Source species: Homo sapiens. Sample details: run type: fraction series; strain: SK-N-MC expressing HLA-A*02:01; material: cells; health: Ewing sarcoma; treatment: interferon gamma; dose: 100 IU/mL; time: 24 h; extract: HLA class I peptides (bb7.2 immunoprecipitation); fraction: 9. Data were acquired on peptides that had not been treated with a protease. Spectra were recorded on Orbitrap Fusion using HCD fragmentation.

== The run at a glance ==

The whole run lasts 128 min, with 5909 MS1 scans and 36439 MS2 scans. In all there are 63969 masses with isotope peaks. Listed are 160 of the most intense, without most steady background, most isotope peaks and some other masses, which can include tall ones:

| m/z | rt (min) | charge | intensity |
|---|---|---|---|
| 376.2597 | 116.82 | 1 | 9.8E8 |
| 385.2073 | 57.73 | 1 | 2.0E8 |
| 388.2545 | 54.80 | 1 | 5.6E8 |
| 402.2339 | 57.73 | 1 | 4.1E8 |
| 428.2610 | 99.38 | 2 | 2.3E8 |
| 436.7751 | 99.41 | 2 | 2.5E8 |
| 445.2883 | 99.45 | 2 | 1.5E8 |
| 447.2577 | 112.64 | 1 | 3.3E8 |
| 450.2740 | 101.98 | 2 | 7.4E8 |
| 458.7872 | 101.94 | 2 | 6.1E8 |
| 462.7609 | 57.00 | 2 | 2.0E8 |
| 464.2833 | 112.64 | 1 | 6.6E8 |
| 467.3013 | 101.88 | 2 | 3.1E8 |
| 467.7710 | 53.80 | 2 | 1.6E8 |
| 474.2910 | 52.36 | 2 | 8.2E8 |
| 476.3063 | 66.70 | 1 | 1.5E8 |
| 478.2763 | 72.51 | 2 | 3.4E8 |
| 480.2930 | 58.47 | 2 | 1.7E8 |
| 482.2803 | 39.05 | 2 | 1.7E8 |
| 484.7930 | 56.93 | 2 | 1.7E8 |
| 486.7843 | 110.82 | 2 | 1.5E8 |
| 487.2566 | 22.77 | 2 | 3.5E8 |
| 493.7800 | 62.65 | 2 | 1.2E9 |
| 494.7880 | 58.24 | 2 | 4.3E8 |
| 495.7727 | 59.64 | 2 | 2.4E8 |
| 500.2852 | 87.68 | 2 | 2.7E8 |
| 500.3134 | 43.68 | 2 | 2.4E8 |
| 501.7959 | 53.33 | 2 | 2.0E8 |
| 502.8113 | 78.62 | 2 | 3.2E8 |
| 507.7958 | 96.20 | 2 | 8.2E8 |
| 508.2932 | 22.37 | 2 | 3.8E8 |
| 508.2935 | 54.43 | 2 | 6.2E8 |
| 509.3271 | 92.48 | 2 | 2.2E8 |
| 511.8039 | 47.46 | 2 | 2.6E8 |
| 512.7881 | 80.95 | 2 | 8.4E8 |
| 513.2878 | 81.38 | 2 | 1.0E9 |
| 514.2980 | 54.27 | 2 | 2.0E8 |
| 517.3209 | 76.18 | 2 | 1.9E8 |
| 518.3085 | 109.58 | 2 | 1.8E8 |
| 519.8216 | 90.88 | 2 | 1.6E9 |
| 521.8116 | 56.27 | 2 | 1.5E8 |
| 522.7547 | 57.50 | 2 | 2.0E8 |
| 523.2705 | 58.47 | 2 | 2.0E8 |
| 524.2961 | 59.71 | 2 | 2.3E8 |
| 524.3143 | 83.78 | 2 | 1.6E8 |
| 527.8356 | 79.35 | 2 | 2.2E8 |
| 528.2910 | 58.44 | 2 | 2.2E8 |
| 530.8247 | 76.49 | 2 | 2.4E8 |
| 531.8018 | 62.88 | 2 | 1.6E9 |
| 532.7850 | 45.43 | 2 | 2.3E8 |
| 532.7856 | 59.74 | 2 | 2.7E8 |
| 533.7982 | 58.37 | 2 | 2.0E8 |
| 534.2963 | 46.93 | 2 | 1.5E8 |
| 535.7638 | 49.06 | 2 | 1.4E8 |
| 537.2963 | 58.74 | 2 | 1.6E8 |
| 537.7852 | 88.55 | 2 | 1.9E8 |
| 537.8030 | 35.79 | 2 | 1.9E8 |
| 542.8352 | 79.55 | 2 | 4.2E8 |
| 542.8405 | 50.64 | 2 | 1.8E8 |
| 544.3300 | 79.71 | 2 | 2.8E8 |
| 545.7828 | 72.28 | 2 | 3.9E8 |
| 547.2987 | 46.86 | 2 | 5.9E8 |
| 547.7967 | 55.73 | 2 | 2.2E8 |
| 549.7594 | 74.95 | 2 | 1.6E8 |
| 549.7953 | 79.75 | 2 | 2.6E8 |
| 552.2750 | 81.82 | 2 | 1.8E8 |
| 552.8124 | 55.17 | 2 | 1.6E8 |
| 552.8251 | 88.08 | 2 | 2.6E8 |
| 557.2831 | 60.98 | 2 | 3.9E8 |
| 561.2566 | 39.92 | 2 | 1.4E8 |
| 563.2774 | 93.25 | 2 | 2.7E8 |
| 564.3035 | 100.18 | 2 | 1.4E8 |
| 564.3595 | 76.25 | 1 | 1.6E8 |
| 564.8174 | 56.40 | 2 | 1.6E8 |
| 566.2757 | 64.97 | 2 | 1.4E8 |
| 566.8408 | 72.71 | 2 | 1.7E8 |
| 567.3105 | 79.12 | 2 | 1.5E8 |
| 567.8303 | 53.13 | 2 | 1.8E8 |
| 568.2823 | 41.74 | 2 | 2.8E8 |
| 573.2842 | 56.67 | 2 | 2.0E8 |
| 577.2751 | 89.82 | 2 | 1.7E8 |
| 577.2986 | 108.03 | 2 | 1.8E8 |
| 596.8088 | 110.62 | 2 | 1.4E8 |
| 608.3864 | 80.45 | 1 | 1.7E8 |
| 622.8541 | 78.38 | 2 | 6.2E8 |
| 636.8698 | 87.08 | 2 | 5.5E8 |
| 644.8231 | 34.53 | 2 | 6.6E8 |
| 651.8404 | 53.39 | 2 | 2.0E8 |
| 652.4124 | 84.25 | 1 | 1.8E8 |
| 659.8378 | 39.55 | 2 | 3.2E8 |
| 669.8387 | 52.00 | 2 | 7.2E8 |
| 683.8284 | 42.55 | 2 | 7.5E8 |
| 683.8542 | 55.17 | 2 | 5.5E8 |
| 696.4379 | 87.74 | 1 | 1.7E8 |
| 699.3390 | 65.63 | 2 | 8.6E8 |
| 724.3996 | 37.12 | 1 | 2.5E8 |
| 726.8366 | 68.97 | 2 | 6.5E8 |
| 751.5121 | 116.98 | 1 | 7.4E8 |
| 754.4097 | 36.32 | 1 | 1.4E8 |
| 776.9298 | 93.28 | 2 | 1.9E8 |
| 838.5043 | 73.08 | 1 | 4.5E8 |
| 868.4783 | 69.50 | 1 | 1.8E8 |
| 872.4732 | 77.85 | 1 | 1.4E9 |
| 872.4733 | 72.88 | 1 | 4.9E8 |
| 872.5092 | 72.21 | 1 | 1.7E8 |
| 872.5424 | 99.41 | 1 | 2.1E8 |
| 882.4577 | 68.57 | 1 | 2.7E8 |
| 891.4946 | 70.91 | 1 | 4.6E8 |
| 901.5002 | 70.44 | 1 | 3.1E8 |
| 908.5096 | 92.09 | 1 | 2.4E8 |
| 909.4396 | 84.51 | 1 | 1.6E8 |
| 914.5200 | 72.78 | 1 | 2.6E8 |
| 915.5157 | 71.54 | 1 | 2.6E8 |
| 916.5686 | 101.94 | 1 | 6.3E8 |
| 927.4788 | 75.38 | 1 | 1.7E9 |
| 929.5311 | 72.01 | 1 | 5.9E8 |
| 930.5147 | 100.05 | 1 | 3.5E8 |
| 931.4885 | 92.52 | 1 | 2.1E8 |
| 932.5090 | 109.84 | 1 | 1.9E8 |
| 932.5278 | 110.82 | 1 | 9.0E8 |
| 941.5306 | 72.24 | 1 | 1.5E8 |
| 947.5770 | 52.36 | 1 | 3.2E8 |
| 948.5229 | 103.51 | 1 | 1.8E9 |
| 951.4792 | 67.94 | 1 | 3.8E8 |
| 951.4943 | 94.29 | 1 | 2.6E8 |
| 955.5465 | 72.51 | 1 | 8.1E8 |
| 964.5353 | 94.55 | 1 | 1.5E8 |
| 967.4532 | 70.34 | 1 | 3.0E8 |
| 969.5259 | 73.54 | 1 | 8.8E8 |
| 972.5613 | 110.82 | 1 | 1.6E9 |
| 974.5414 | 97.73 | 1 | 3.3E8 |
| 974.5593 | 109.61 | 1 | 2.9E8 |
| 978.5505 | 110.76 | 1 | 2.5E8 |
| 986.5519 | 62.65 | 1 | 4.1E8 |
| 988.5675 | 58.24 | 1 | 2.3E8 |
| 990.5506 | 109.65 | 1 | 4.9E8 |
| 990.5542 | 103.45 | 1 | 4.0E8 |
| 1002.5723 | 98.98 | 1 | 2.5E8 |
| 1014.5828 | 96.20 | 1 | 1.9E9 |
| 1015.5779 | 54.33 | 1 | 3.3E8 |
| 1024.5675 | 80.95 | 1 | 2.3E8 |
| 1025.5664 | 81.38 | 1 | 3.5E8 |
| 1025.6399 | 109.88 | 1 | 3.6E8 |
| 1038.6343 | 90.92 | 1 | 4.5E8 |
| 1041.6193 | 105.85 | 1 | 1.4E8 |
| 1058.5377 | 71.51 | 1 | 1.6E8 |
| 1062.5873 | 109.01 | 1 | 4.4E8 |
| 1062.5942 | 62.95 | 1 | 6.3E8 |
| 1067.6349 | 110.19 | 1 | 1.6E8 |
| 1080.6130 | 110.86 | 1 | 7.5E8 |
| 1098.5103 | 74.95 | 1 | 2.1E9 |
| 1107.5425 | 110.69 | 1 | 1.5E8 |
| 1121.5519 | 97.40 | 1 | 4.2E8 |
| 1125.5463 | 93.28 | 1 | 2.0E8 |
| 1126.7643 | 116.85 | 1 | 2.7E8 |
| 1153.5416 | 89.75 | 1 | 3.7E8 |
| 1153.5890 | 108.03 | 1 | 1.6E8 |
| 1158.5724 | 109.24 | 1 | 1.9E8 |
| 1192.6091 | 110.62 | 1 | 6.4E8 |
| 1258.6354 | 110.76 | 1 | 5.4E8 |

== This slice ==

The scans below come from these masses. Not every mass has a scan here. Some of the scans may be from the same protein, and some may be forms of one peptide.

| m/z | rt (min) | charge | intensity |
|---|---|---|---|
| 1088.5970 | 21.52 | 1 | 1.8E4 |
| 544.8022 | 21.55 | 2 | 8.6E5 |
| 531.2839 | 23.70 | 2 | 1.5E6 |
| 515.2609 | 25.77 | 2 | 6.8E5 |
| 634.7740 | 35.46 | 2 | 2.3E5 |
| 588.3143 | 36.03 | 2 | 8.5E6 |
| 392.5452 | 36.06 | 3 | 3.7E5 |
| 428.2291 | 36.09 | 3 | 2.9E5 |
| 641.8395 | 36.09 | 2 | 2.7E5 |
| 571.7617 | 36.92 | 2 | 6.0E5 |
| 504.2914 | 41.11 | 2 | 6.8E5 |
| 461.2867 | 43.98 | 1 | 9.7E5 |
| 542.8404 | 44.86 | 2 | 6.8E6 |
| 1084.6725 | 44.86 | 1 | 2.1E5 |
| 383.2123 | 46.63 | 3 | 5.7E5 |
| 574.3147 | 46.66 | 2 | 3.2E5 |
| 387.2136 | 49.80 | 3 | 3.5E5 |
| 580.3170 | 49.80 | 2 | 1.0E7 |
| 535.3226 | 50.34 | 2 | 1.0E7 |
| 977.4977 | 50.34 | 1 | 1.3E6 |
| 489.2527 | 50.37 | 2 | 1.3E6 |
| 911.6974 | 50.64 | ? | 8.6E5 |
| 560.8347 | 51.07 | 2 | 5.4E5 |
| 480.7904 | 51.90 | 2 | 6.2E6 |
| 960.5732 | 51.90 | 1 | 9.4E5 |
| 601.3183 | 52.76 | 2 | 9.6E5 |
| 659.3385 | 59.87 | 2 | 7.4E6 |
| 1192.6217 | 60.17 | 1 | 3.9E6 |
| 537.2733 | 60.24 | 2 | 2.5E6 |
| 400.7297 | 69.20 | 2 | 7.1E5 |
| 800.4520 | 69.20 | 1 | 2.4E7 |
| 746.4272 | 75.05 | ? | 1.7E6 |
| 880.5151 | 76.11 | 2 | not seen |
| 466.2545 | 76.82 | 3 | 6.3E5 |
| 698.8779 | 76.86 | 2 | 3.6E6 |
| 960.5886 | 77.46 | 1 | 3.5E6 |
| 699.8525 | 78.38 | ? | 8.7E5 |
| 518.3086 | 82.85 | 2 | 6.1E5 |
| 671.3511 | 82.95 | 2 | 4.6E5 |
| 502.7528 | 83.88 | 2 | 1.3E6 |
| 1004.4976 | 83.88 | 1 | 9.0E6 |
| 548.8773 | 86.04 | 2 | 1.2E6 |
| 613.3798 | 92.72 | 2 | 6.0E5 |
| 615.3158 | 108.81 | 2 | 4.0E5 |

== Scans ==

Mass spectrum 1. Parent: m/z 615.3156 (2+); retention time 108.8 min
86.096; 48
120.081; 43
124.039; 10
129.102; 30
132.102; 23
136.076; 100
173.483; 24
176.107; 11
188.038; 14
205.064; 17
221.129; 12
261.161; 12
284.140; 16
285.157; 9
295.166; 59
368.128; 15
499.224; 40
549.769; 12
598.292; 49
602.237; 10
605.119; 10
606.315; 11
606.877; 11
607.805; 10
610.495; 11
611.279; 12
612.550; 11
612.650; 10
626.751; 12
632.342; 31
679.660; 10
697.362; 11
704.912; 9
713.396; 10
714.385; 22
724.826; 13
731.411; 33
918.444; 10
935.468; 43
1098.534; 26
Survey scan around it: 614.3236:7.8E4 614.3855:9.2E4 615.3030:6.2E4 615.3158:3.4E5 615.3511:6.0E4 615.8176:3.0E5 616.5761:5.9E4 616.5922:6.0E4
Best hit: FTLGNVVGM[Oxidation]YL - very strong, 98%
Fragment matches: 86.096: Imm-L/I, 120.081: Imm-F, 132.102: y1, 136.076: Imm-Y, 205.064: internal GM[Oxidation], 221.129: a2, 285.157: internal LGN, 295.166: y2, 368.128: internal GM[Oxidation]Y, 499.224: y4, 598.292: y5, 606.315: p-H2O^2, 632.342: b6, 697.362: y6, 713.396: b7-H2O, 714.385: b7-NH3, 731.411: b7, 918.444: b9-NH3, 935.468: b9, 1098.534: b10

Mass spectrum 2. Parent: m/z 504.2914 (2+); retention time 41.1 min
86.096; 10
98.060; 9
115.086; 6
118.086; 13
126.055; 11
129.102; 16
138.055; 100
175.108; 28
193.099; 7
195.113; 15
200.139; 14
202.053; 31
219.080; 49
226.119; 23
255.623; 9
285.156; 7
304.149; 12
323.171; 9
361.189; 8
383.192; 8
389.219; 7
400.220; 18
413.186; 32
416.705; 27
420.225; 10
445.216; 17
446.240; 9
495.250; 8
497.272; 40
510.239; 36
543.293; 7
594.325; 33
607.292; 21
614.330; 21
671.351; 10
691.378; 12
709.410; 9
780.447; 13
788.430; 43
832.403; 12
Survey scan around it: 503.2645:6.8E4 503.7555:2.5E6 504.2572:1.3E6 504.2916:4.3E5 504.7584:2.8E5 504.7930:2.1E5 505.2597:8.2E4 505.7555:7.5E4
Best hit: NLANVLHRA - moderate, 75%; else something unlisted - very weak, 25%
Fragment matches: 86.096: Imm-L/I, 200.139: a2, 495.250: b5-NH3, 709.410: y6, 780.447: y7
Another precursor seems to contribute: AM[Oxidation]PPPPPQGV/2 at m/z 503.76, with 118.086: y1, 175.108: y2, 219.080: b2, 400.220: y4, 413.186: b4, 497.272: y5, 510.239: b5, 594.325: y6, 607.292: b6, 691.378: y7, 788.430: y8, 832.403: b8

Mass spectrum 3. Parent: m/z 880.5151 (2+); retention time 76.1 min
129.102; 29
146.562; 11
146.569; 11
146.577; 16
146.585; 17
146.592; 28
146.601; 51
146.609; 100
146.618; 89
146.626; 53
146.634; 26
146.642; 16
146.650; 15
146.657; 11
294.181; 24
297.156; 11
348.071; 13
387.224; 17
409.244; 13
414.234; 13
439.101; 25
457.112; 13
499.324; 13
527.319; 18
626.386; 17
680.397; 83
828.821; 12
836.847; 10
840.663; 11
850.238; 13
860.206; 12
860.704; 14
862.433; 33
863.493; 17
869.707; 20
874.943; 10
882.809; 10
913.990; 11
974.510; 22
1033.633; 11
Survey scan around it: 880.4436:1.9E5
Best hit: unidentified

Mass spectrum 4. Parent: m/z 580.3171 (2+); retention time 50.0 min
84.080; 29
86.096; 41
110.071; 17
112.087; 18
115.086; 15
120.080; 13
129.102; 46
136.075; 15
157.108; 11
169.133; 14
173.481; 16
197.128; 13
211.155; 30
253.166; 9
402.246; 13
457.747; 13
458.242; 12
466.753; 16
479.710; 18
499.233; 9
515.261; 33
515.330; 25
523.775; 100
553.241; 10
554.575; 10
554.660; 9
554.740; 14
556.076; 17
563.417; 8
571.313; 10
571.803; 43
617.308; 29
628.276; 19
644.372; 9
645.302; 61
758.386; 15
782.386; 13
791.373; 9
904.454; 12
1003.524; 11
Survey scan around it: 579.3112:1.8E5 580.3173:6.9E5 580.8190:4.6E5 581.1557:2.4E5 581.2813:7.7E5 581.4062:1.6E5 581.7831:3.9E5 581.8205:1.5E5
Best hit: RVMEEIRNL - very strong, 99%
Fragment matches: 86.096: Imm-L/I, 112.087: Imm-R-NH3, 402.246: y3, 457.747: b7^2, 499.233: b4-NH3, 515.330: y4, 571.313: p-H2O^2, 571.803: p-NH3^2, 617.308: a5, 628.276: b5-NH3, 644.372: y5, 645.302: b5, 758.386: b6, 904.454: y7, 1003.524: y8

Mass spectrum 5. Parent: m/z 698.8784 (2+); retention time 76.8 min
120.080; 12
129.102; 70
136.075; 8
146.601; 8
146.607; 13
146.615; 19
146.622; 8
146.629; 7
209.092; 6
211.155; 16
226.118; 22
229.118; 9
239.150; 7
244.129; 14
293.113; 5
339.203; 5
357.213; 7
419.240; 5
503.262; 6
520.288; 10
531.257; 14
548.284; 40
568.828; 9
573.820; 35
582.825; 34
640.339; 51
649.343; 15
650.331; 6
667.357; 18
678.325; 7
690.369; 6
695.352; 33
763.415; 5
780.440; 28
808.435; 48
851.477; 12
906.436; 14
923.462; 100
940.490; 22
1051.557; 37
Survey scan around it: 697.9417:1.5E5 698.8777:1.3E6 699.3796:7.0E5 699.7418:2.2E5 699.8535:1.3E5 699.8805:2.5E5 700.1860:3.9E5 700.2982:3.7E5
Best hit: RVYEFLDKLDV - very strong, 99%
Fragment matches: 120.080: Imm-F, 136.075: Imm-Y, 229.118: internal LD, 239.150: b2-NH3, 244.129: internal DK, 293.113: internal YE, 357.213: internal LDK, 419.240: b3, 520.288: a4, 531.257: b4-NH3, 548.284: b4, 573.820: b9-H2O^2, 582.825: b9^2, 640.339: b10^2, 667.357: a5, 678.325: b5-NH3, 690.369: p-NH3^2, 695.352: b5, 780.440: a6, 808.435: b6, 906.436: b7-NH3, 923.462: b7, 1051.557: b8

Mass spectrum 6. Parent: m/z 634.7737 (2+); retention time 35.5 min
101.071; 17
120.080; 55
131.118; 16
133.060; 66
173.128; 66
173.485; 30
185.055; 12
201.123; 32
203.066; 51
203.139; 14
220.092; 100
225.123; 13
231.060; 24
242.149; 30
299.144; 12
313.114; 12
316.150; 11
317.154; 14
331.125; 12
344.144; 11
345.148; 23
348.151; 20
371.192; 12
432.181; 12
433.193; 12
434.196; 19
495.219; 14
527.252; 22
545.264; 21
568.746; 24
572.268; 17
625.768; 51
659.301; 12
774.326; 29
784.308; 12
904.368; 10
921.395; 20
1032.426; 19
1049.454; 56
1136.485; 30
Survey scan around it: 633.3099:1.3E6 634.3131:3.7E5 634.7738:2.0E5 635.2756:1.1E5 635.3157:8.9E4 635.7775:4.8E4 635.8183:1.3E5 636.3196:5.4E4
Best hit: LQENSSDFQSN - very strong, 99%
Fragment matches: 101.071: Imm-Q, 120.080: Imm-F, 133.060: y1, 203.066: y2-NH3, 220.092: y2, 225.123: b2-NH3, 242.149: b2, 331.125: y3-NH3, 348.151: y3, 371.192: b3, 495.219: y4, 572.268: b5, 625.768: p-H2O^2, 659.301: b6, 774.326: b7, 784.308: y7, 904.368: b8-NH3, 921.395: b8, 1032.426: b9-NH3, 1049.454: b9, 1136.485: b10

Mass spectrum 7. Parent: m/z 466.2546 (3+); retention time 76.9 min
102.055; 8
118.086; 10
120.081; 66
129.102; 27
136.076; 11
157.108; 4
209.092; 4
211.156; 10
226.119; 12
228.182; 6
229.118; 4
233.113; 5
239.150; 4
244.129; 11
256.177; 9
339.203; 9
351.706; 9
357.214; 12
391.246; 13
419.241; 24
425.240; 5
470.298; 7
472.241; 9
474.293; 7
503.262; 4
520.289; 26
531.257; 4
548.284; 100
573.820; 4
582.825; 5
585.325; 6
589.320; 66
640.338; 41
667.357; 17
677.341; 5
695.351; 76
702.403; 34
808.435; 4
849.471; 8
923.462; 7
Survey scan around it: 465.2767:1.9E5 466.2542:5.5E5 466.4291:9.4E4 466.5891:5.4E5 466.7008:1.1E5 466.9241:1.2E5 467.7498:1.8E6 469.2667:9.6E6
The same neutral mass as scan 5, in a different charge state and at about the same time. Recurring here: that scan's b3, b4, b5, b6, b7, b9^2 and b10^2.
Best hit: RVYEFLDKLDV - very strong, 99%
Fragment matches: 102.055: Imm-E, 118.086: y1, 120.081: b2-NH3^2, 136.076: Imm-Y, 228.182: a2, 229.118: internal LD, 233.113: y2, 239.150: b2-NH3, 244.129: internal DK, 256.177: b2, 351.706: y6^2, 357.214: internal LDK, 391.246: a3, 419.241: b3, 425.240: y7^2, 470.298: internal LDKL, 472.241: internal DKLD, 474.293: y4, 520.289: a4, 531.257: b4-NH3, 548.284: b4, 573.820: b9-H2O^2, 582.825: b9^2, 589.320: y5, 640.338: b10^2, 667.357: a5, 677.341: b5-H2O, 695.351: b5, 702.403: y6, 808.435: b6, 849.471: y7, 923.462: b7

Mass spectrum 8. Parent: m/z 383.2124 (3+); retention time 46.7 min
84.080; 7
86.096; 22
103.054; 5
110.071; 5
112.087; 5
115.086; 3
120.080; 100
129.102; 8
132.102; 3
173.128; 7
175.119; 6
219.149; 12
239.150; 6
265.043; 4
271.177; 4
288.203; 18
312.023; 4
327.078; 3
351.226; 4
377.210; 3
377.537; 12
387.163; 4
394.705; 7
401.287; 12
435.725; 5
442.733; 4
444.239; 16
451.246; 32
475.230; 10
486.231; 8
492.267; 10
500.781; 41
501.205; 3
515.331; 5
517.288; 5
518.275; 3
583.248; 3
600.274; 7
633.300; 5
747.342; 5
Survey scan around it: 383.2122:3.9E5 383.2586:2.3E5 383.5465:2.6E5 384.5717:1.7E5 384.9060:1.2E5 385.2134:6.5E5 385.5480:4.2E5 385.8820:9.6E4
Best hit: FVRDDNIRL - very strong, 99%
Fragment matches: 86.096: Imm-L/I, 112.087: Imm-R-NH3, 120.080: Imm-F, 132.102: y1, 219.149: a2, 271.177: y2-NH3, 288.203: y2, 377.210: p-H2O^3, 377.537: p-NH3^3, 387.163: internal RDD, 401.287: y3, 442.733: y7-NH3^2, 451.246: y7^2, 486.231: internal VRDD, 492.267: y8-NH3^2, 500.781: y8^2, 501.205: internal RDDN, 515.331: y4, 518.275: b4, 633.300: b5, 747.342: b6

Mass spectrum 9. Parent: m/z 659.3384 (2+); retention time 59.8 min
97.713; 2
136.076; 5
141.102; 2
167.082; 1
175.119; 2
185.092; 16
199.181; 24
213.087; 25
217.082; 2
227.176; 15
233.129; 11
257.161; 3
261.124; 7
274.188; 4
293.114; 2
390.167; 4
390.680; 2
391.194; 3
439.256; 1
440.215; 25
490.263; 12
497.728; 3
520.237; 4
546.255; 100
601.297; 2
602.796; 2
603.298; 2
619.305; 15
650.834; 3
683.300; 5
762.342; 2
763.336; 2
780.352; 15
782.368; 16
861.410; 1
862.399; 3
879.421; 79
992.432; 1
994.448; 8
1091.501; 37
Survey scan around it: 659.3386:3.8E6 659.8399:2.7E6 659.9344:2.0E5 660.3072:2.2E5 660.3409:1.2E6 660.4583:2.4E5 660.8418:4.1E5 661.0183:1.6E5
Best hit: LLPDPYESERV - very strong, 99%
Fragment matches: 136.076: Imm-Y, 185.092: internal PD-CO, 199.181: a2, 213.087: internal PD, 217.082: internal ES, 227.176: b2, 233.129: internal PY-CO, 257.161: y2-NH3, 261.124: internal PY, 274.188: y2, 293.114: internal YE, 390.167: internal PYE, 439.256: b4, 440.215: y7^2, 490.263: y4, 497.728: y8^2, 546.255: y9^2, 601.297: y5-H2O, 602.796: y10^2, 603.298: y10^2+i, 619.305: y5, 762.342: internal PYESER, 782.368: y6, 861.410: y7-H2O, 862.399: y7-NH3, 879.421: y7, 994.448: y8, 1091.501: y9

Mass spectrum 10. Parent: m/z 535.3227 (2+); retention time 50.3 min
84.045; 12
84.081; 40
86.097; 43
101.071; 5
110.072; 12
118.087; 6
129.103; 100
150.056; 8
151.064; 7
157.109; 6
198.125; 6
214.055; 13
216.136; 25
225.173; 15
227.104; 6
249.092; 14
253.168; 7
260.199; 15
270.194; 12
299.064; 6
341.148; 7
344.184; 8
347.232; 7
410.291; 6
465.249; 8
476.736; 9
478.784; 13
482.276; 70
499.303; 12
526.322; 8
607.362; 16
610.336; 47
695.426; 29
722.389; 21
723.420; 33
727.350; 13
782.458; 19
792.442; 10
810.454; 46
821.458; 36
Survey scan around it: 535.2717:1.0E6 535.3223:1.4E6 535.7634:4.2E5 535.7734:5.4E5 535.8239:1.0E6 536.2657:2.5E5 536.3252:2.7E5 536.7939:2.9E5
Best hit: RLPDQLSKL - very strong, 99%
Fragment matches: 84.045: Imm-Q-NH3, 84.081: Imm-K-NH3, 86.097: Imm-L/I, 101.071: Imm-Q, 253.168: b2-NH3, 260.199: y2, 270.194: b2, 341.148: internal PDQ, 347.232: y3, 465.249: b4-NH3, 482.276: b4, 526.322: p-H2O^2, 610.336: b5, 695.426: a6, 723.420: b6, 782.458: a7, 792.442: b7-H2O, 810.454: b7

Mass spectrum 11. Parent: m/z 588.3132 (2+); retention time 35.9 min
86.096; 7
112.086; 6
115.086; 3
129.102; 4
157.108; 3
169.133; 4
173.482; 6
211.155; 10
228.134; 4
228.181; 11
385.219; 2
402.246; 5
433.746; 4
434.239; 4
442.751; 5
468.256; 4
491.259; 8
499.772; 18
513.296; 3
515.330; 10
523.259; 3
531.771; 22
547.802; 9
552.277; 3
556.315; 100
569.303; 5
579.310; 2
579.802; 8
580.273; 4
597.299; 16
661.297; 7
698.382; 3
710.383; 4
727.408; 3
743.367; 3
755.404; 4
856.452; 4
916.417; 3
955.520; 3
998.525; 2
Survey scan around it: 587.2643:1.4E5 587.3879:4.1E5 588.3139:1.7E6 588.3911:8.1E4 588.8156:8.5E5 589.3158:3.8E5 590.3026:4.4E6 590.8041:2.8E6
Relative to scan 4, the neutral mass is about 15.99 Da heavier. Shared peaks include that scan's y3 and y4. Moved by the same mass: that scan's b5 to 661.297.
Best hit: RVM[Oxidation]EEIRNL - strong, 90%
Fragment matches: 86.096: Imm-L/I, 112.086: Imm-R-NH3, 228.134: y2-H2O, 228.181: a2, 385.219: y3-NH3, 402.246: y3, 468.256: b4-CH4SO, 515.330: y4, 556.315: p-CH4SO^2, 579.310: p-H2O^2, 579.802: p-NH3^2, 597.299: b5-CH4SO, 661.297: b5, 710.383: b6-CH4SO, 755.404: y6-H2O, 856.452: y7-CH4SO, 955.520: y8-CH4SO

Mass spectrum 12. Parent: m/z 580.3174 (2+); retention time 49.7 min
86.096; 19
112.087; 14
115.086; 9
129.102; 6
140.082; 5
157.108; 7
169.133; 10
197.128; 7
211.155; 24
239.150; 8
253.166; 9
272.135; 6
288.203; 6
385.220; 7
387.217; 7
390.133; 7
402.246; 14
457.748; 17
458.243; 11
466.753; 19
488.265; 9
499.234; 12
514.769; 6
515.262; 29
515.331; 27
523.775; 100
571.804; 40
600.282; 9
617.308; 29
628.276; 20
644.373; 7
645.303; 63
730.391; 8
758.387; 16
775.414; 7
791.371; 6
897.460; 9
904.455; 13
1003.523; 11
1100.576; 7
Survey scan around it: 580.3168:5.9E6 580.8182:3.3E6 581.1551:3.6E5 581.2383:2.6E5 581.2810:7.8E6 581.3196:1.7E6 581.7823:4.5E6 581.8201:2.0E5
Same precursor as scan 4 and at about the same time. Shared peaks include scan 4's b5, b6, b7^2, y3, y4, y5, y7 and y8.
Best hit: RVMEEIRNL - very strong, 99%
Fragment matches: 86.096: Imm-L/I, 112.087: Imm-R-NH3, 239.150: b2-NH3, 385.220: y3-NH3, 387.217: b3, 390.133: internal MEE, 402.246: y3, 457.748: b7^2, 499.234: b4-NH3, 514.769: b8^2, 515.331: y4, 571.804: p-NH3^2, 617.308: a5, 628.276: b5-NH3, 644.373: y5, 645.303: b5, 730.391: a6, 758.387: b6, 897.460: b7-NH3, 904.455: y7, 1003.523: y8

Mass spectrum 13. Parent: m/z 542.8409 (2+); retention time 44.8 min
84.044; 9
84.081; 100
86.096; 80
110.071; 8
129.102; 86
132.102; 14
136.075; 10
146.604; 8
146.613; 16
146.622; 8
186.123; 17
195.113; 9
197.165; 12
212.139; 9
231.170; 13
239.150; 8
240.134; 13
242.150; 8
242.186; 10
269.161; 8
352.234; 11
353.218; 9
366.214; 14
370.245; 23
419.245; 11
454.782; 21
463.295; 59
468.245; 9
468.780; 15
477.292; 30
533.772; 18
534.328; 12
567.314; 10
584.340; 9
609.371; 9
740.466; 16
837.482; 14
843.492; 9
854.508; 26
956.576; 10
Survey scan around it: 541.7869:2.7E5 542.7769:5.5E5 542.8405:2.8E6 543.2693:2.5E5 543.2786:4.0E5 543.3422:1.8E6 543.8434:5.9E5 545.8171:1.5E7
Best hit: KLQKELNVL - very strong, 99%
Fragment matches: 84.044: Imm-E-H2O, 84.081: Imm-K-NH3, 86.096: Imm-L/I, 132.102: y1, 231.170: y2, 242.186: b2, 352.234: b3-H2O, 353.218: b3-NH3, 370.245: b3, 419.245: b7-NH3^2, 468.780: b8-NH3^2, 477.292: b8^2, 534.328: p-NH3^2, 609.371: b5-H2O, 740.466: b6, 837.482: b7-NH3, 843.492: y7, 854.508: b7, 956.576: y8

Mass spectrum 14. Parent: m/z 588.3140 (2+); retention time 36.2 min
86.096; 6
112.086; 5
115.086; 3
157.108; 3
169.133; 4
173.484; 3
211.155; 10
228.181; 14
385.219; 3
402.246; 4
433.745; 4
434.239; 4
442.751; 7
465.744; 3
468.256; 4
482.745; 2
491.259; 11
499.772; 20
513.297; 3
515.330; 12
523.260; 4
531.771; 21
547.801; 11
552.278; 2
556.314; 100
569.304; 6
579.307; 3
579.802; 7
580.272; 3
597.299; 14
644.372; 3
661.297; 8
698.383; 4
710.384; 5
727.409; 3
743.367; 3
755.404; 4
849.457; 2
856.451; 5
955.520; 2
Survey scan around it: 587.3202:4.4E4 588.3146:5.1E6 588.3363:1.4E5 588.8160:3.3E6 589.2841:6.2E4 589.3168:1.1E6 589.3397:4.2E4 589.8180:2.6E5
The same precursor as scan 11 and at about the same time. Shared peaks include that scan's b5, y3 and y4.
Best hit: RVM[Oxidation]EEIRNL - very strong, 99%
Fragment matches: 86.096: Imm-L/I, 112.086: Imm-R-NH3, 228.181: a2, 385.219: y3-NH3, 402.246: y3, 465.744: b7^2, 468.256: b4-CH4SO, 515.330: y4, 556.314: p-CH4SO^2, 579.307: p-H2O^2, 579.802: p-NH3^2, 597.299: b5-CH4SO, 644.372: y5, 661.297: b5, 710.384: b6-CH4SO, 755.404: y6-H2O, 856.451: y7-CH4SO, 955.520: y8-CH4SO

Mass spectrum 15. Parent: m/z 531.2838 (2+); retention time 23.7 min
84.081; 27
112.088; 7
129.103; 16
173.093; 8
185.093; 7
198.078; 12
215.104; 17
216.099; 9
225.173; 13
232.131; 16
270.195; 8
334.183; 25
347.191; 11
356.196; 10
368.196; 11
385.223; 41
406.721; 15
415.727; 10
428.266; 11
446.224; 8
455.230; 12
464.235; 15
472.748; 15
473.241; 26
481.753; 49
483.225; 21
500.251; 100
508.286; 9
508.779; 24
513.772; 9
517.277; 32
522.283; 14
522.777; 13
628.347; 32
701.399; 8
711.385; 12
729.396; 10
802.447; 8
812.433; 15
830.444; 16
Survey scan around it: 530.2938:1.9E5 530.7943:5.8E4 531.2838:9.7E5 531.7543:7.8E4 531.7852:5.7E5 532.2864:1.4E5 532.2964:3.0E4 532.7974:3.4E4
Best hit: RLDDKTTNV - very strong, 99%
Fragment matches: 84.081: Imm-K-NH3, 112.088: Imm-R-NH3, 215.104: y2-NH3, 216.099: internal TN, 232.131: y2, 270.195: b2, 356.196: b6-H2O^2, 368.196: b3-NH3, 385.223: b3, 406.721: b7-H2O^2, 415.727: b7^2, 464.235: b8-NH3^2, 472.748: b8^2, 483.225: b4-NH3, 500.251: b4, 522.283: p-H2O^2, 522.777: p-NH3^2, 628.347: b5, 701.399: a6, 711.385: b6-H2O, 729.396: b6, 802.447: a7, 812.433: b7-H2O, 830.444: b7

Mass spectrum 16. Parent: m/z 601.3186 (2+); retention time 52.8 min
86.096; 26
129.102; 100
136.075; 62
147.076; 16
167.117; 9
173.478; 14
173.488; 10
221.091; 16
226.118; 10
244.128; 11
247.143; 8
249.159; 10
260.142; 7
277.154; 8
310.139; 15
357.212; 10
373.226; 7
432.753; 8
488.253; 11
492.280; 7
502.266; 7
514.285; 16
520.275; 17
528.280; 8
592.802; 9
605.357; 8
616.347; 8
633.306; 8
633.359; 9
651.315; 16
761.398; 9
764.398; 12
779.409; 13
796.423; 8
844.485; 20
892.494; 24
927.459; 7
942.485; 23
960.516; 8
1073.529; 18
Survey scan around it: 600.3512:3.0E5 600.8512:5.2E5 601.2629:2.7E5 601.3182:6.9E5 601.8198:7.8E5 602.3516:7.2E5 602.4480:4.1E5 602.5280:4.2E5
Best hit: KMLDKYIYGA - very strong, 99%
Fragment matches: 86.096: Imm-L/I, 136.075: Imm-Y, 147.076: y2, 221.091: internal YG, 244.128: internal DK, 249.159: internal YI-CO, 260.142: b2, 277.154: internal YI, 310.139: y3, 357.212: internal LDK, 373.226: b3, 488.253: b4, 520.275: internal LDKY, 528.280: b8^2, 592.802: p-NH3^2, 616.347: b5, 761.398: b6-H2O, 779.409: b6, 892.494: b7, 942.485: y8, 1073.529: y9

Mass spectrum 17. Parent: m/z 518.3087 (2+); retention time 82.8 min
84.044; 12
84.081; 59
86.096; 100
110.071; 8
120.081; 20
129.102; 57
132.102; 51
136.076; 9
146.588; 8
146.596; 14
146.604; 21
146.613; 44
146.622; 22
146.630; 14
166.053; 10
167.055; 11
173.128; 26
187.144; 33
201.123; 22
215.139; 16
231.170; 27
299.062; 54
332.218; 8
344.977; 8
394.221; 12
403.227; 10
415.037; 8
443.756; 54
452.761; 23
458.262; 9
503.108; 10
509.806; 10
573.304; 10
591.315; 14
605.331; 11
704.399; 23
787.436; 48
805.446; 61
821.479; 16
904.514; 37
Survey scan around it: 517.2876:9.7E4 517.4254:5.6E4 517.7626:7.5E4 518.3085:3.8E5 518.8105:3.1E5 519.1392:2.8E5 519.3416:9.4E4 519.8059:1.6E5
Best hit: TLKDFVTVL - very strong, 99%
Fragment matches: 84.081: Imm-K-NH3, 86.096: Imm-L/I, 120.081: Imm-F, 132.102: y1, 173.128: internal VT-CO, 187.144: a2, 201.123: internal VT, 215.139: b2, 231.170: y2, 332.218: y3, 394.221: b7-H2O^2, 403.227: b7^2, 443.756: b8-H2O^2, 452.761: b8^2, 458.262: b4, 605.331: b5, 704.399: b6, 787.436: b7-H2O, 805.446: b7, 821.479: y7, 904.514: b8

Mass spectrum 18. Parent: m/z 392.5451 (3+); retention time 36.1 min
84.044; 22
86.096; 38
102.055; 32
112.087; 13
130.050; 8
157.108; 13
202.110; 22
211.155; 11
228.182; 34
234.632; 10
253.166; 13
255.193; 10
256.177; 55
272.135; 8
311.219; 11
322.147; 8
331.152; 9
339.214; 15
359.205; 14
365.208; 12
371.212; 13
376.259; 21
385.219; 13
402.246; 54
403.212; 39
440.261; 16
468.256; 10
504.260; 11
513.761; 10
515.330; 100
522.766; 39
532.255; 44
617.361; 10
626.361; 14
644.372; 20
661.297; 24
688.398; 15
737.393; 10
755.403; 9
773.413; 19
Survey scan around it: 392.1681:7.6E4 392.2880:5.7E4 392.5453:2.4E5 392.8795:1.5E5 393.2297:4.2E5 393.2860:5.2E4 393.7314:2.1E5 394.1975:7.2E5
The same neutral mass as scan 14, in a different charge state and at about the same time. Shared peaks include scan 14's b5, y3, y4 and y5.
Best hit: RVM[Oxidation]EEIRNL - very strong, 99%
Fragment matches: 84.044: Imm-E-H2O, 86.096: Imm-L/I, 102.055: Imm-E, 112.087: Imm-R-NH3, 202.110: b3^2, 228.182: a2, 256.177: b2, 322.147: b5-H2O^2, 331.152: b5^2, 339.214: b3-CH4SO, 371.212: p-CH4SO^3, 385.219: y3-NH3, 402.246: y3, 403.212: b3, 468.256: b4-CH4SO, 504.260: a4, 513.761: b8-H2O^2, 515.330: y4, 522.766: b8^2, 532.255: b4, 626.361: y5-H2O, 644.372: y5, 661.297: b5, 755.403: y6-H2O, 773.413: y6

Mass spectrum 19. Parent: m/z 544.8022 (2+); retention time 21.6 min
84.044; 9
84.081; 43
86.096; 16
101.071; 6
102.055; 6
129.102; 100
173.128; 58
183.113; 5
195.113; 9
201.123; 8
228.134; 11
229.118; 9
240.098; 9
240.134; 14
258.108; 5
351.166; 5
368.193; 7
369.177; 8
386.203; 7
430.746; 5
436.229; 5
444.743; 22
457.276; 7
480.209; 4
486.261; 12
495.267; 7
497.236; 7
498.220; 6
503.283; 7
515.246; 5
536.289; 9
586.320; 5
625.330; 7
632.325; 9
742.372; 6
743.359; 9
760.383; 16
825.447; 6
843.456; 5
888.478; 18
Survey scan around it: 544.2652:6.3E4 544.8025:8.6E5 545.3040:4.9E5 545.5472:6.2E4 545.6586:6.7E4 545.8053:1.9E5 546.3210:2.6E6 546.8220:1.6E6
Best hit: SLKQEKEQV - very strong, 99%
Fragment matches: 84.044: Imm-E-H2O, 84.081: Imm-K-NH3, 86.096: Imm-L/I, 101.071: Imm-Q, 102.055: Imm-E, 173.128: a2, 183.113: b2-H2O, 201.123: b2, 228.134: y2-H2O, 229.118: y2-NH3, 240.098: internal QE-H2O, 258.108: internal QE, 368.193: internal KQE-H2O, 386.203: internal KQE, 436.229: y7-NH3^2, 444.743: y7^2, 457.276: b4, 486.261: b8^2, 503.283: y4, 515.246: internal QEKE, 536.289: p-NH3^2, 586.320: b5, 632.325: y5, 742.372: y6-H2O, 743.359: y6-NH3, 760.383: y6, 825.447: b7-H2O, 843.456: b7, 888.478: y7

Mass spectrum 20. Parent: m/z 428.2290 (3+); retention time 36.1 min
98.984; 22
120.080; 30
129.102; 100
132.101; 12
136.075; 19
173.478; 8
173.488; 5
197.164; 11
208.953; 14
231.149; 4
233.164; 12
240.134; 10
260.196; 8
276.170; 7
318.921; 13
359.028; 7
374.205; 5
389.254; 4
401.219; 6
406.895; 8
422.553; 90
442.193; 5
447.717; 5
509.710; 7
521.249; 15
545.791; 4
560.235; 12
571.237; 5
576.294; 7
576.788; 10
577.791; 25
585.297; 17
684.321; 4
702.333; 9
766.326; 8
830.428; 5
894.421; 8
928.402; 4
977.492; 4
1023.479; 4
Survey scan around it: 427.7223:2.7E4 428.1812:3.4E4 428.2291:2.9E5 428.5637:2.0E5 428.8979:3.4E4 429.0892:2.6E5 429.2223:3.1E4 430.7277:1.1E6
Best hit: KLFKDDM[Oxidation]EKL - very strong, 99%
Fragment matches: 120.080: Imm-F, 132.101: y1, 260.196: y2, 276.170: internal FK, 374.205: b6^2, 389.254: b3, 406.895: p-CH4SO^3, 422.553: p-NH3^3, 521.249: y8^2, 545.791: y9-CH4SO^2, 576.294: b9^2, 577.791: y9^2, 702.333: y6-CH4SO, 766.326: y6, 830.428: y7-CH4SO, 894.421: y7, 977.492: y8-CH4SO, 1023.479: b8

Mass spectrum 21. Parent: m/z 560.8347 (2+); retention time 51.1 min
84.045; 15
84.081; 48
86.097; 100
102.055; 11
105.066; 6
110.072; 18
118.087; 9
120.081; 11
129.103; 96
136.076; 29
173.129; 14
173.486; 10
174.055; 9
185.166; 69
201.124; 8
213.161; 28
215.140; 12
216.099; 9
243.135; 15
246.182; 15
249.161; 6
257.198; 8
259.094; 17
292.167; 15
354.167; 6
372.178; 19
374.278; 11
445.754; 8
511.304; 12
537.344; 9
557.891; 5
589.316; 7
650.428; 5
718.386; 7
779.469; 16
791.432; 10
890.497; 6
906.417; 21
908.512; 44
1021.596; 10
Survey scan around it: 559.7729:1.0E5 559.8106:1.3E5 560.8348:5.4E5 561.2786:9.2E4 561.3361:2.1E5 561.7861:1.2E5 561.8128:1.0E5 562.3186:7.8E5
Best hit: VLEELYKKV - very strong, 99%
Fragment matches: 84.045: Imm-E-H2O, 84.081: Imm-K-NH3, 86.097: Imm-L/I, 102.055: Imm-E, 118.087: y1, 136.076: Imm-Y, 185.166: a2, 213.161: b2, 215.140: internal LE-CO, 243.135: internal LE, 246.182: y2, 257.198: internal KK, 259.094: internal EE, 292.167: internal YK, 354.167: internal LEE-H2O, 372.178: internal LEE, 374.278: y3, 445.754: y7-H2O^2, 511.304: y8^2, 537.344: y4, 650.428: y5, 779.469: y6, 890.497: y7-H2O, 908.512: y7, 1021.596: y8

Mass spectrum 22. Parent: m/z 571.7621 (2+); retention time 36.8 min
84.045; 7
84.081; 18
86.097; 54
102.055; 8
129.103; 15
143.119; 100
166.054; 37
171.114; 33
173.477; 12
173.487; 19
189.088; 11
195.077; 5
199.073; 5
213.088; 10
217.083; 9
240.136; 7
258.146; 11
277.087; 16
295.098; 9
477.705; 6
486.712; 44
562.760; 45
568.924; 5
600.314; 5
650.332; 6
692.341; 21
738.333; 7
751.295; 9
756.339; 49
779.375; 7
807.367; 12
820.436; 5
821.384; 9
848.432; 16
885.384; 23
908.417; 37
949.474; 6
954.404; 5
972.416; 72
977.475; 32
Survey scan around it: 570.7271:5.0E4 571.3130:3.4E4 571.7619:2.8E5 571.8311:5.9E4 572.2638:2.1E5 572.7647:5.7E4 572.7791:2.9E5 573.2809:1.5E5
Best hit: GLSEGRTFEM[Oxidation] - very strong, 99%
Fragment matches: 84.045: Imm-E-H2O, 86.097: Imm-L/I, 102.055: Imm-E, 143.119: a2, 166.054: y1, 171.114: b2, 189.088: internal SE-CO, 199.073: internal SE-H2O, 217.083: internal SE, 240.136: b3-H2O, 258.146: b3, 277.087: y2-H2O, 295.098: y2, 477.705: y8-H2O^2, 486.712: y8^2, 562.760: p-H2O^2, 600.314: b6, 692.341: y6-CH4SO, 738.333: y6-H2O, 756.339: y6, 820.436: a8, 821.384: y7-CH4SO, 848.432: b8, 885.384: y7, 908.417: y8-CH4SO, 949.474: a9, 954.404: y8-H2O, 972.416: y8, 977.475: b9

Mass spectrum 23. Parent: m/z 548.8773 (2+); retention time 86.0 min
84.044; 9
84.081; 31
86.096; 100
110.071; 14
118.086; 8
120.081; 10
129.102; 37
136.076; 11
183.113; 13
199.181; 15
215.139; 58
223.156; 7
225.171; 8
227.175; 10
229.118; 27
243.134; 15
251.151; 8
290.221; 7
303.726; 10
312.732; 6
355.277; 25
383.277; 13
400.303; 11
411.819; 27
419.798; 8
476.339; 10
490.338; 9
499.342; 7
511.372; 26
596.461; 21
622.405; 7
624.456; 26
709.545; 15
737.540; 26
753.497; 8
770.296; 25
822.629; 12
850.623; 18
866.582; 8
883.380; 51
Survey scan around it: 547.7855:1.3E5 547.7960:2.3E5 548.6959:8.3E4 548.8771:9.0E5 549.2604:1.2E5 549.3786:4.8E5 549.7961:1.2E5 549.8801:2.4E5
Best hit: RLLKILLEV - very strong, 98%
Fragment matches: 84.044: Imm-E-H2O, 84.081: Imm-K-NH3, 86.096: Imm-L/I, 118.086: y1, 229.118: y2-H2O, 303.726: b5-H2O^2, 312.732: b5^2, 383.277: b3, 490.338: b8^2, 511.372: b4, 596.461: a5, 624.456: b5, 709.545: a6, 737.540: b6, 822.629: a7, 850.623: b7

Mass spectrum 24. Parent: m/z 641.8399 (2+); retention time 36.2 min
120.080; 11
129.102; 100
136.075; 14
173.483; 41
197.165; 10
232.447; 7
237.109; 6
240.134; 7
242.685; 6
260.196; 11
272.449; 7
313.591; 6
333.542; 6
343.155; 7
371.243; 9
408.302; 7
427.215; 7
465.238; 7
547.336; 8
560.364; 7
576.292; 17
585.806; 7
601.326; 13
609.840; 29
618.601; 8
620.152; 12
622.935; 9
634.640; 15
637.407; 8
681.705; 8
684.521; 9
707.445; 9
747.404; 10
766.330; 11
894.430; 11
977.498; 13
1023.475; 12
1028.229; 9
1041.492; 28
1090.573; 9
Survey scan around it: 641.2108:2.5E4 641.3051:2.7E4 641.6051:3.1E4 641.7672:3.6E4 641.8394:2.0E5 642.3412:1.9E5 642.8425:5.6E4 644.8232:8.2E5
Same neutral mass as scan 20, at another charge and at about the same time. The peaks in common include scan 20's b8, b9^2, y2 and y6.
Best hit: KLFKDDM[Oxidation]EKL - very strong, 99%
Fragment matches: 120.080: Imm-F, 260.196: y2, 371.243: b3-H2O, 576.292: b9^2, 609.840: p-CH4SO^2, 747.404: b6, 766.330: y6, 894.430: b7, 977.498: y8-CH4SO, 1023.475: b8, 1041.492: y8, 1090.573: y9-CH4SO

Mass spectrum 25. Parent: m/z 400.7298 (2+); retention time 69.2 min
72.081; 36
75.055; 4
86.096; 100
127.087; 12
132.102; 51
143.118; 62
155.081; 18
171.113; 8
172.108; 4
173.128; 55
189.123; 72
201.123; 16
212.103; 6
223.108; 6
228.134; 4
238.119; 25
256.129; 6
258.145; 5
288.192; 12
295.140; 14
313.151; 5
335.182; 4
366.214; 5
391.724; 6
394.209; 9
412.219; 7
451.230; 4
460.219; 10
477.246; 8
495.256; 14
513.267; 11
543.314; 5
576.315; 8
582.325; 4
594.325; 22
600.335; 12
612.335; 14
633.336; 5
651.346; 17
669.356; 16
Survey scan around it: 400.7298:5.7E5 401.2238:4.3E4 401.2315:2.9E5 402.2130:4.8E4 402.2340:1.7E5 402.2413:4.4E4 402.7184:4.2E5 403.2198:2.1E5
Best hit: SLGPGTVGI - very strong, 99%
Fragment matches: 72.081: Imm-V, 86.096: Imm-L/I, 127.087: internal GP-CO, 132.102: y1, 155.081: internal GP, 171.113: y2-H2O, 173.128: a2, 189.123: y2, 201.123: b2, 212.103: internal GPG, 238.119: internal PGT-H2O, 256.129: internal PGT, 258.145: b3, 288.192: y3, 313.151: internal GPGT, 391.724: p-H2O^2, 394.209: b5-H2O, 412.219: b5, 495.256: b6-H2O, 513.267: b6, 543.314: y6, 582.325: y7-H2O, 594.325: b7-H2O, 600.335: y7, 612.335: b7, 651.346: b8-H2O, 669.356: b8

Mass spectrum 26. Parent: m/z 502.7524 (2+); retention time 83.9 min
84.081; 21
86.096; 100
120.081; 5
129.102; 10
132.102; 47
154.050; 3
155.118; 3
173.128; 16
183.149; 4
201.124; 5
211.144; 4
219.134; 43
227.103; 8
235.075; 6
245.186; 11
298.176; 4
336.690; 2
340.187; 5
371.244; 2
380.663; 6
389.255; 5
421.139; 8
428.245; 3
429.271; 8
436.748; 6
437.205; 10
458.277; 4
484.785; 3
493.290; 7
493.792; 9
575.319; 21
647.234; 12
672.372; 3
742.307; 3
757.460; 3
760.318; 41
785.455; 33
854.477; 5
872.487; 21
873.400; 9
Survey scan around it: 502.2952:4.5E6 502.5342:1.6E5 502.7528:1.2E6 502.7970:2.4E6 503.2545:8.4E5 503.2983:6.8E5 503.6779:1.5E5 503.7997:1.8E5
Best hit: SM[Oxidation]ADPELLL - very strong, 99%
Fragment matches: 86.096: Imm-L/I, 132.102: y1, 227.103: internal PE, 235.075: b2, 245.186: y2, 340.187: internal PEL, 421.139: b4, 647.234: b6, 742.307: b7-H2O, 760.318: b7, 873.400: b8
Another precursor seems to contribute: KLFDAPLSI/2 at m/z 502.30, with 219.134: y2, 389.255: b3, 429.271: y4, 575.319: b5, 672.372: b6, 785.455: b7, 872.487: b8

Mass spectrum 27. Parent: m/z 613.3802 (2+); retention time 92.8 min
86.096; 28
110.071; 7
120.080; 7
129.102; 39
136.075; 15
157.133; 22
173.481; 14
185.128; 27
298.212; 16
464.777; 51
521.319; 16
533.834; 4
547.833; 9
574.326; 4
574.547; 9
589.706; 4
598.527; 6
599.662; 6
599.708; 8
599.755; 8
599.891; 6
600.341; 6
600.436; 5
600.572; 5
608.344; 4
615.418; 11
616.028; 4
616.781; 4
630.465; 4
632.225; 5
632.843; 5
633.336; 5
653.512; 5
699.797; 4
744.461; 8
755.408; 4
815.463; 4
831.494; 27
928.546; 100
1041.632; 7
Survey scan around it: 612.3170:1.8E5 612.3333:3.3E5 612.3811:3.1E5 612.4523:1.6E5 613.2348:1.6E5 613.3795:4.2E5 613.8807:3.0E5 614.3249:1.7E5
Best hit: ALLPSELRTLI - very strong, 99%
Fragment matches: 86.096: Imm-L/I, 157.133: a2, 185.128: b2, 298.212: b3, 464.777: y8^2, 521.319: y9^2, 547.833: b10^2, 615.418: y5, 744.461: y6, 831.494: y7, 928.546: y8, 1041.632: y9

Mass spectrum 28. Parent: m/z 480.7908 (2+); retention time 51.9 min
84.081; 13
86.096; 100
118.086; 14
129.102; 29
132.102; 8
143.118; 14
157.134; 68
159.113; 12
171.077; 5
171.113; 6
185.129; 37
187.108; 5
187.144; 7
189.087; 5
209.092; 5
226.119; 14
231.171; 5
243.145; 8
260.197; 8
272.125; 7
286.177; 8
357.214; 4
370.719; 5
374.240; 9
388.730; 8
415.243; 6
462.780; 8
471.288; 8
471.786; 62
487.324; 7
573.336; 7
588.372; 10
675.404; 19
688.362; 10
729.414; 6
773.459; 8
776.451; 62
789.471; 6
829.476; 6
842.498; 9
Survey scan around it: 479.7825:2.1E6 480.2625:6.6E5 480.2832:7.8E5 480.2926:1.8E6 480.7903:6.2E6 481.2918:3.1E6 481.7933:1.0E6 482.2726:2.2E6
Best hit: ALTSTLNKL - very strong, 99%
Fragment matches: 84.081: Imm-K-NH3, 86.096: Imm-L/I, 132.102: y1, 157.134: a2, 171.077: internal TS-H2O, 185.129: b2, 189.087: internal TS, 243.145: internal NK, 260.197: y2, 286.177: b3, 357.214: y3-NH3, 374.240: y3, 388.730: y7^2, 415.243: b8^2, 471.786: p-H2O^2, 487.324: y4, 588.372: y5, 675.404: y6, 776.451: y7, 829.476: b8

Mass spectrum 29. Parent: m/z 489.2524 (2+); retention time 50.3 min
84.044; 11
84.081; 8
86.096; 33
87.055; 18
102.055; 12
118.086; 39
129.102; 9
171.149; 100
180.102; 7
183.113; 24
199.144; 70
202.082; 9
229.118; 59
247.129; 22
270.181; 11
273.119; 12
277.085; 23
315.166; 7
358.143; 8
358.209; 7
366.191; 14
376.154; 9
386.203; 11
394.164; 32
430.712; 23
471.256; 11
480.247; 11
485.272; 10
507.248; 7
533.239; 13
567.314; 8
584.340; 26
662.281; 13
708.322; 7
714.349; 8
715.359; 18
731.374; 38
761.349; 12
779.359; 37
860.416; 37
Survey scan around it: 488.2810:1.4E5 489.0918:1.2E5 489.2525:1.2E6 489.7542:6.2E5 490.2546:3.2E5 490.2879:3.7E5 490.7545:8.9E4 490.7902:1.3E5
Best hit: VVASNIM[Oxidation]EV - very strong, 99%
Fragment matches: 84.044: Imm-E-H2O, 86.096: Imm-L/I, 87.055: Imm-N, 102.055: Imm-E, 118.086: y1, 171.149: a2, 199.144: b2, 202.082: internal SN, 229.118: y2-H2O, 247.129: y2, 270.181: b3, 273.119: internal ASN, 277.085: internal M[Oxidation]E, 315.166: internal SNI, 376.154: y3-H2O, 386.203: internal ASNI, 394.164: y3, 471.256: b5, 480.247: p-H2O^2, 507.248: y4, 567.314: b6-NH3, 584.340: b6, 708.322: y6, 714.349: b7-NH3, 715.359: y7-CH4SO, 731.374: b7, 761.349: y7-H2O, 779.359: y7, 860.416: b8

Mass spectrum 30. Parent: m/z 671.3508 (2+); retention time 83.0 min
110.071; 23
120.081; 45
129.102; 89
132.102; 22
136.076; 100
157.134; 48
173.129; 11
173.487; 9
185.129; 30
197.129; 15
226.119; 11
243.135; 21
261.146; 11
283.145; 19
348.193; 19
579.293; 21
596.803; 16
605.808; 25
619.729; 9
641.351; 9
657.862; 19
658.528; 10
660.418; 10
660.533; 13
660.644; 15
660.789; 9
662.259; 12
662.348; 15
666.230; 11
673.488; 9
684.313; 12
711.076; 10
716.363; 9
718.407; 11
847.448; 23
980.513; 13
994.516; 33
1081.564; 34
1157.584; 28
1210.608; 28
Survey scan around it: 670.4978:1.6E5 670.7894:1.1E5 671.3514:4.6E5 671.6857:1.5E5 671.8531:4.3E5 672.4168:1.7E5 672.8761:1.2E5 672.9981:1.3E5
Best hit: ALYFEDKLTEI - very strong, 99%
Fragment matches: 120.081: Imm-F, 132.102: y1, 136.076: Imm-Y, 157.134: a2, 185.129: b2, 243.135: y2-H2O, 261.146: y2, 348.193: b3, 579.293: y9^2, 596.803: b10-H2O^2, 605.808: b10^2, 662.348: p-H2O^2, 718.407: y6, 847.448: y7, 980.513: b8, 994.516: y8, 1081.564: b9, 1157.584: y9, 1210.608: b10

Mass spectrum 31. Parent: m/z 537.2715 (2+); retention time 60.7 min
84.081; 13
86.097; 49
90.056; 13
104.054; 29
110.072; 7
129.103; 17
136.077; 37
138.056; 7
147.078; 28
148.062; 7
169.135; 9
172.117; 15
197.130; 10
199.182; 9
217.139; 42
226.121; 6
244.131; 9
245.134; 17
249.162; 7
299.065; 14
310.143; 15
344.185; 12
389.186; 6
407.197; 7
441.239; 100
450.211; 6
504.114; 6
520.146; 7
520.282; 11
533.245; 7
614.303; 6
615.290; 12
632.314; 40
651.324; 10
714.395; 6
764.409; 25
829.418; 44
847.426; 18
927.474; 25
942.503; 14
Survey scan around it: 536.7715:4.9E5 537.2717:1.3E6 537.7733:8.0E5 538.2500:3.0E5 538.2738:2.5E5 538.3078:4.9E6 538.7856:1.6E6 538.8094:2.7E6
Against scan 16, this peptide measures about 128.09 Da lighter. Recurring here: that scan's y2, y3 and y8. Moved by the same mass: scan 16's b3 to 245.134 (b2 here), b6 to 651.324 (b5 here), b7 to 764.409 (b6 here).
Best hit: MLDKYIYGA - very strong, 99%
Fragment matches: 84.081: Imm-K-NH3, 86.097: Imm-L/I, 90.056: y1, 104.054: Imm-M, 136.077: Imm-Y, 147.078: y2, 217.139: a2, 244.131: internal DK, 245.134: b2, 310.143: y3, 407.197: internal DKY, 520.282: internal LDKY, 651.324: b5, 714.395: y6, 764.409: b6, 829.418: y7, 927.474: b7, 942.503: y8

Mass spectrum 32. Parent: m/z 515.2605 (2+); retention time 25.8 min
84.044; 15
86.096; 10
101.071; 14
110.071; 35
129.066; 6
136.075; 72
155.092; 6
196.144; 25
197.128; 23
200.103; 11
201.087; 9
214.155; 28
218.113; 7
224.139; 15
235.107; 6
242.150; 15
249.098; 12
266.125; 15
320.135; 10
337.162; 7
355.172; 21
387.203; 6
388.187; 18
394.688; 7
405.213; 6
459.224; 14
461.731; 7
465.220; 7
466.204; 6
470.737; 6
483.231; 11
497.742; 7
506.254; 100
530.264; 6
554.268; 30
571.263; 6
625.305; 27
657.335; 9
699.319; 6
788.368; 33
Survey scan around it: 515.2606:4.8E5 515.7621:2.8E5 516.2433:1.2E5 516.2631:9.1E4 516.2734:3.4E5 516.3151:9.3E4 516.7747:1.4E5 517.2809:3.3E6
Best hit: QLYAAQHQA - very strong, 99%
Fragment matches: 84.044: Imm-Q-NH3, 86.096: Imm-L/I, 101.071: a1, 110.071: Imm-H, 136.075: Imm-Y, 200.103: y2-H2O, 201.087: y2-NH3, 214.155: a2, 218.113: y2, 224.139: b2-H2O, 235.107: internal YA, 242.150: b2, 266.125: internal QH, 337.162: y3-H2O, 355.172: y3, 387.203: b3-H2O, 388.187: b3-NH3, 394.688: y7^2, 405.213: b3, 459.224: b4-NH3, 461.731: b8-H2O^2, 465.220: y4-H2O, 466.204: y4-NH3, 470.737: b8^2, 483.231: y4, 506.254: p-H2O^2, 530.264: b5-NH3, 554.268: y5, 625.305: y6, 657.335: b6-H2O, 788.368: y7

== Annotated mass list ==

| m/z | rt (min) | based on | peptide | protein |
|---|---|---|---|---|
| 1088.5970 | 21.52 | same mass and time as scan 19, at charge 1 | SLKQEKEQV | AKAP9 |
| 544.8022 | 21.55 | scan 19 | SLKQEKEQV | AKAP9 |
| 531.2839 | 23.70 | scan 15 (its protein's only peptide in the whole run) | RLDDKTTNV | P2RX7 (rests on one peptide) |
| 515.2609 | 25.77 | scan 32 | QLYAAQHQA | SEC31A |
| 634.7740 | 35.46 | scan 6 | LQENSSDFQSN | HNRNPH1 |
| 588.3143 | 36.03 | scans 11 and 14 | RVM[Oxidation]EEIRNL | NFYC |
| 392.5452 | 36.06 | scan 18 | RVM[Oxidation]EEIRNL | NFYC |
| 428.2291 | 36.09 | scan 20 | KLFKDDM[Oxidation]EKL | AKAP9 |
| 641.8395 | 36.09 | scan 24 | KLFKDDM[Oxidation]EKL | AKAP9 |
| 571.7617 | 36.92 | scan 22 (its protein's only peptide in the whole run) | GLSEGRTFEM[Oxidation] | FLNB (rests on one peptide) |
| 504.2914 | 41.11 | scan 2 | NLANVLHRA (uncertain) | TTC17, if the peptide is right |
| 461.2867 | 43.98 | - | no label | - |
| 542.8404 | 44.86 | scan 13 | KLQKELNVL | AKAP9 |
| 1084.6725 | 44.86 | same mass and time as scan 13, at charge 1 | KLQKELNVL | AKAP9 |
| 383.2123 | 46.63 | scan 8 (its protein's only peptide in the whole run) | FVRDDNIRL | EEF2K (rests on one peptide) |
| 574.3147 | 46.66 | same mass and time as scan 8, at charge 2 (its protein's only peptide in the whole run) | FVRDDNIRL | EEF2K (rests on one peptide) |
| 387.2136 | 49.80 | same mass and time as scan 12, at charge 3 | RVMEEIRNL | NFYC |
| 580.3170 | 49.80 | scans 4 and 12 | RVMEEIRNL | NFYC |
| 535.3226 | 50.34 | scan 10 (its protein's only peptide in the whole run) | RLPDQLSKL | RAPGEF2 (rests on one peptide) |
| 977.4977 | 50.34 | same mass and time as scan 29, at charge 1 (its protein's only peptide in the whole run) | VVASNIM[Oxidation]EV | PFKFB3 (rests on one peptide) |
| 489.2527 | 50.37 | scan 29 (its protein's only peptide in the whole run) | VVASNIM[Oxidation]EV | PFKFB3 (rests on one peptide) |
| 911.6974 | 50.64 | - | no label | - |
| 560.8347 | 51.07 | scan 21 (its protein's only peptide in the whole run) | VLEELYKKV | LINS1 (rests on one peptide) |
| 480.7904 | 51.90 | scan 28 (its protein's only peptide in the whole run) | ALTSTLNKL | OS9 (rests on one peptide) |
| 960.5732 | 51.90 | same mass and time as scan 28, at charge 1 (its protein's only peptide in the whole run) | ALTSTLNKL | OS9 (rests on one peptide) |
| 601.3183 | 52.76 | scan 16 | KMLDKYIYGA | RAB28 |
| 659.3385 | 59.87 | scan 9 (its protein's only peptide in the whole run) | LLPDPYESERV | SETD7 (rests on one peptide) |
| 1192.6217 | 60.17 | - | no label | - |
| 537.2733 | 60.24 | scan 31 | MLDKYIYGA | RAB28 |
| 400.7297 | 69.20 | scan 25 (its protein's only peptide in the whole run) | SLGPGTVGI | APH1B (rests on one peptide) |
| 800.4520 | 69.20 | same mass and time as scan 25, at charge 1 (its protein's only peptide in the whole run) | SLGPGTVGI | APH1B (rests on one peptide) |
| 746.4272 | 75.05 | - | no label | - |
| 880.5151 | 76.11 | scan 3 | no label | - |
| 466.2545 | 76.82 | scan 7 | RVYEFLDKLDV | PSMD3 |
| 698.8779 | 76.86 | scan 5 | RVYEFLDKLDV | PSMD3 |
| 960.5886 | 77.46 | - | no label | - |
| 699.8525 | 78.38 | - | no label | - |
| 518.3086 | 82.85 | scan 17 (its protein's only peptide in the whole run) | TLKDFVTVL | QSOX2 (rests on one peptide) |
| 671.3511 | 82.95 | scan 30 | ALYFEDKLTEI | TRIM33 |
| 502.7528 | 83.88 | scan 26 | SM[Oxidation]ADPELLL | SEC31A |
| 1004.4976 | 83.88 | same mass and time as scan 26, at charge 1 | SM[Oxidation]ADPELLL | SEC31A |
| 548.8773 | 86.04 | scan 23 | RLLKILLEV | AKAP9 |
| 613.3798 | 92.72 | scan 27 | ALLPSELRTLI | ALPK1 |
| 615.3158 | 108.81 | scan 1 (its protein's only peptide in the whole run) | FTLGNVVGM[Oxidation]YL | STMP1 (rests on one peptide) |

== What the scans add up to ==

- Scans 13, 19, 20, 23 and 24: 4 peptides of A-kinase anchor protein 9 (AKAP9, Q99996). These scans cover residues 982-990, 1094-1102, 1730-1738 and 2252-2261 of its 3907 residues.
- Scans 16 and 31: 2 peptides of Ras-related protein Rab-28 (RAB28, P51157). These scans cover residues 77-86 of its 221 residues.
- Scans 26 and 32: 2 peptides of Protein transport protein Sec31A (SEC31A, O94979). These scans cover residues 269-277 and 924-932 of its 1220 residues.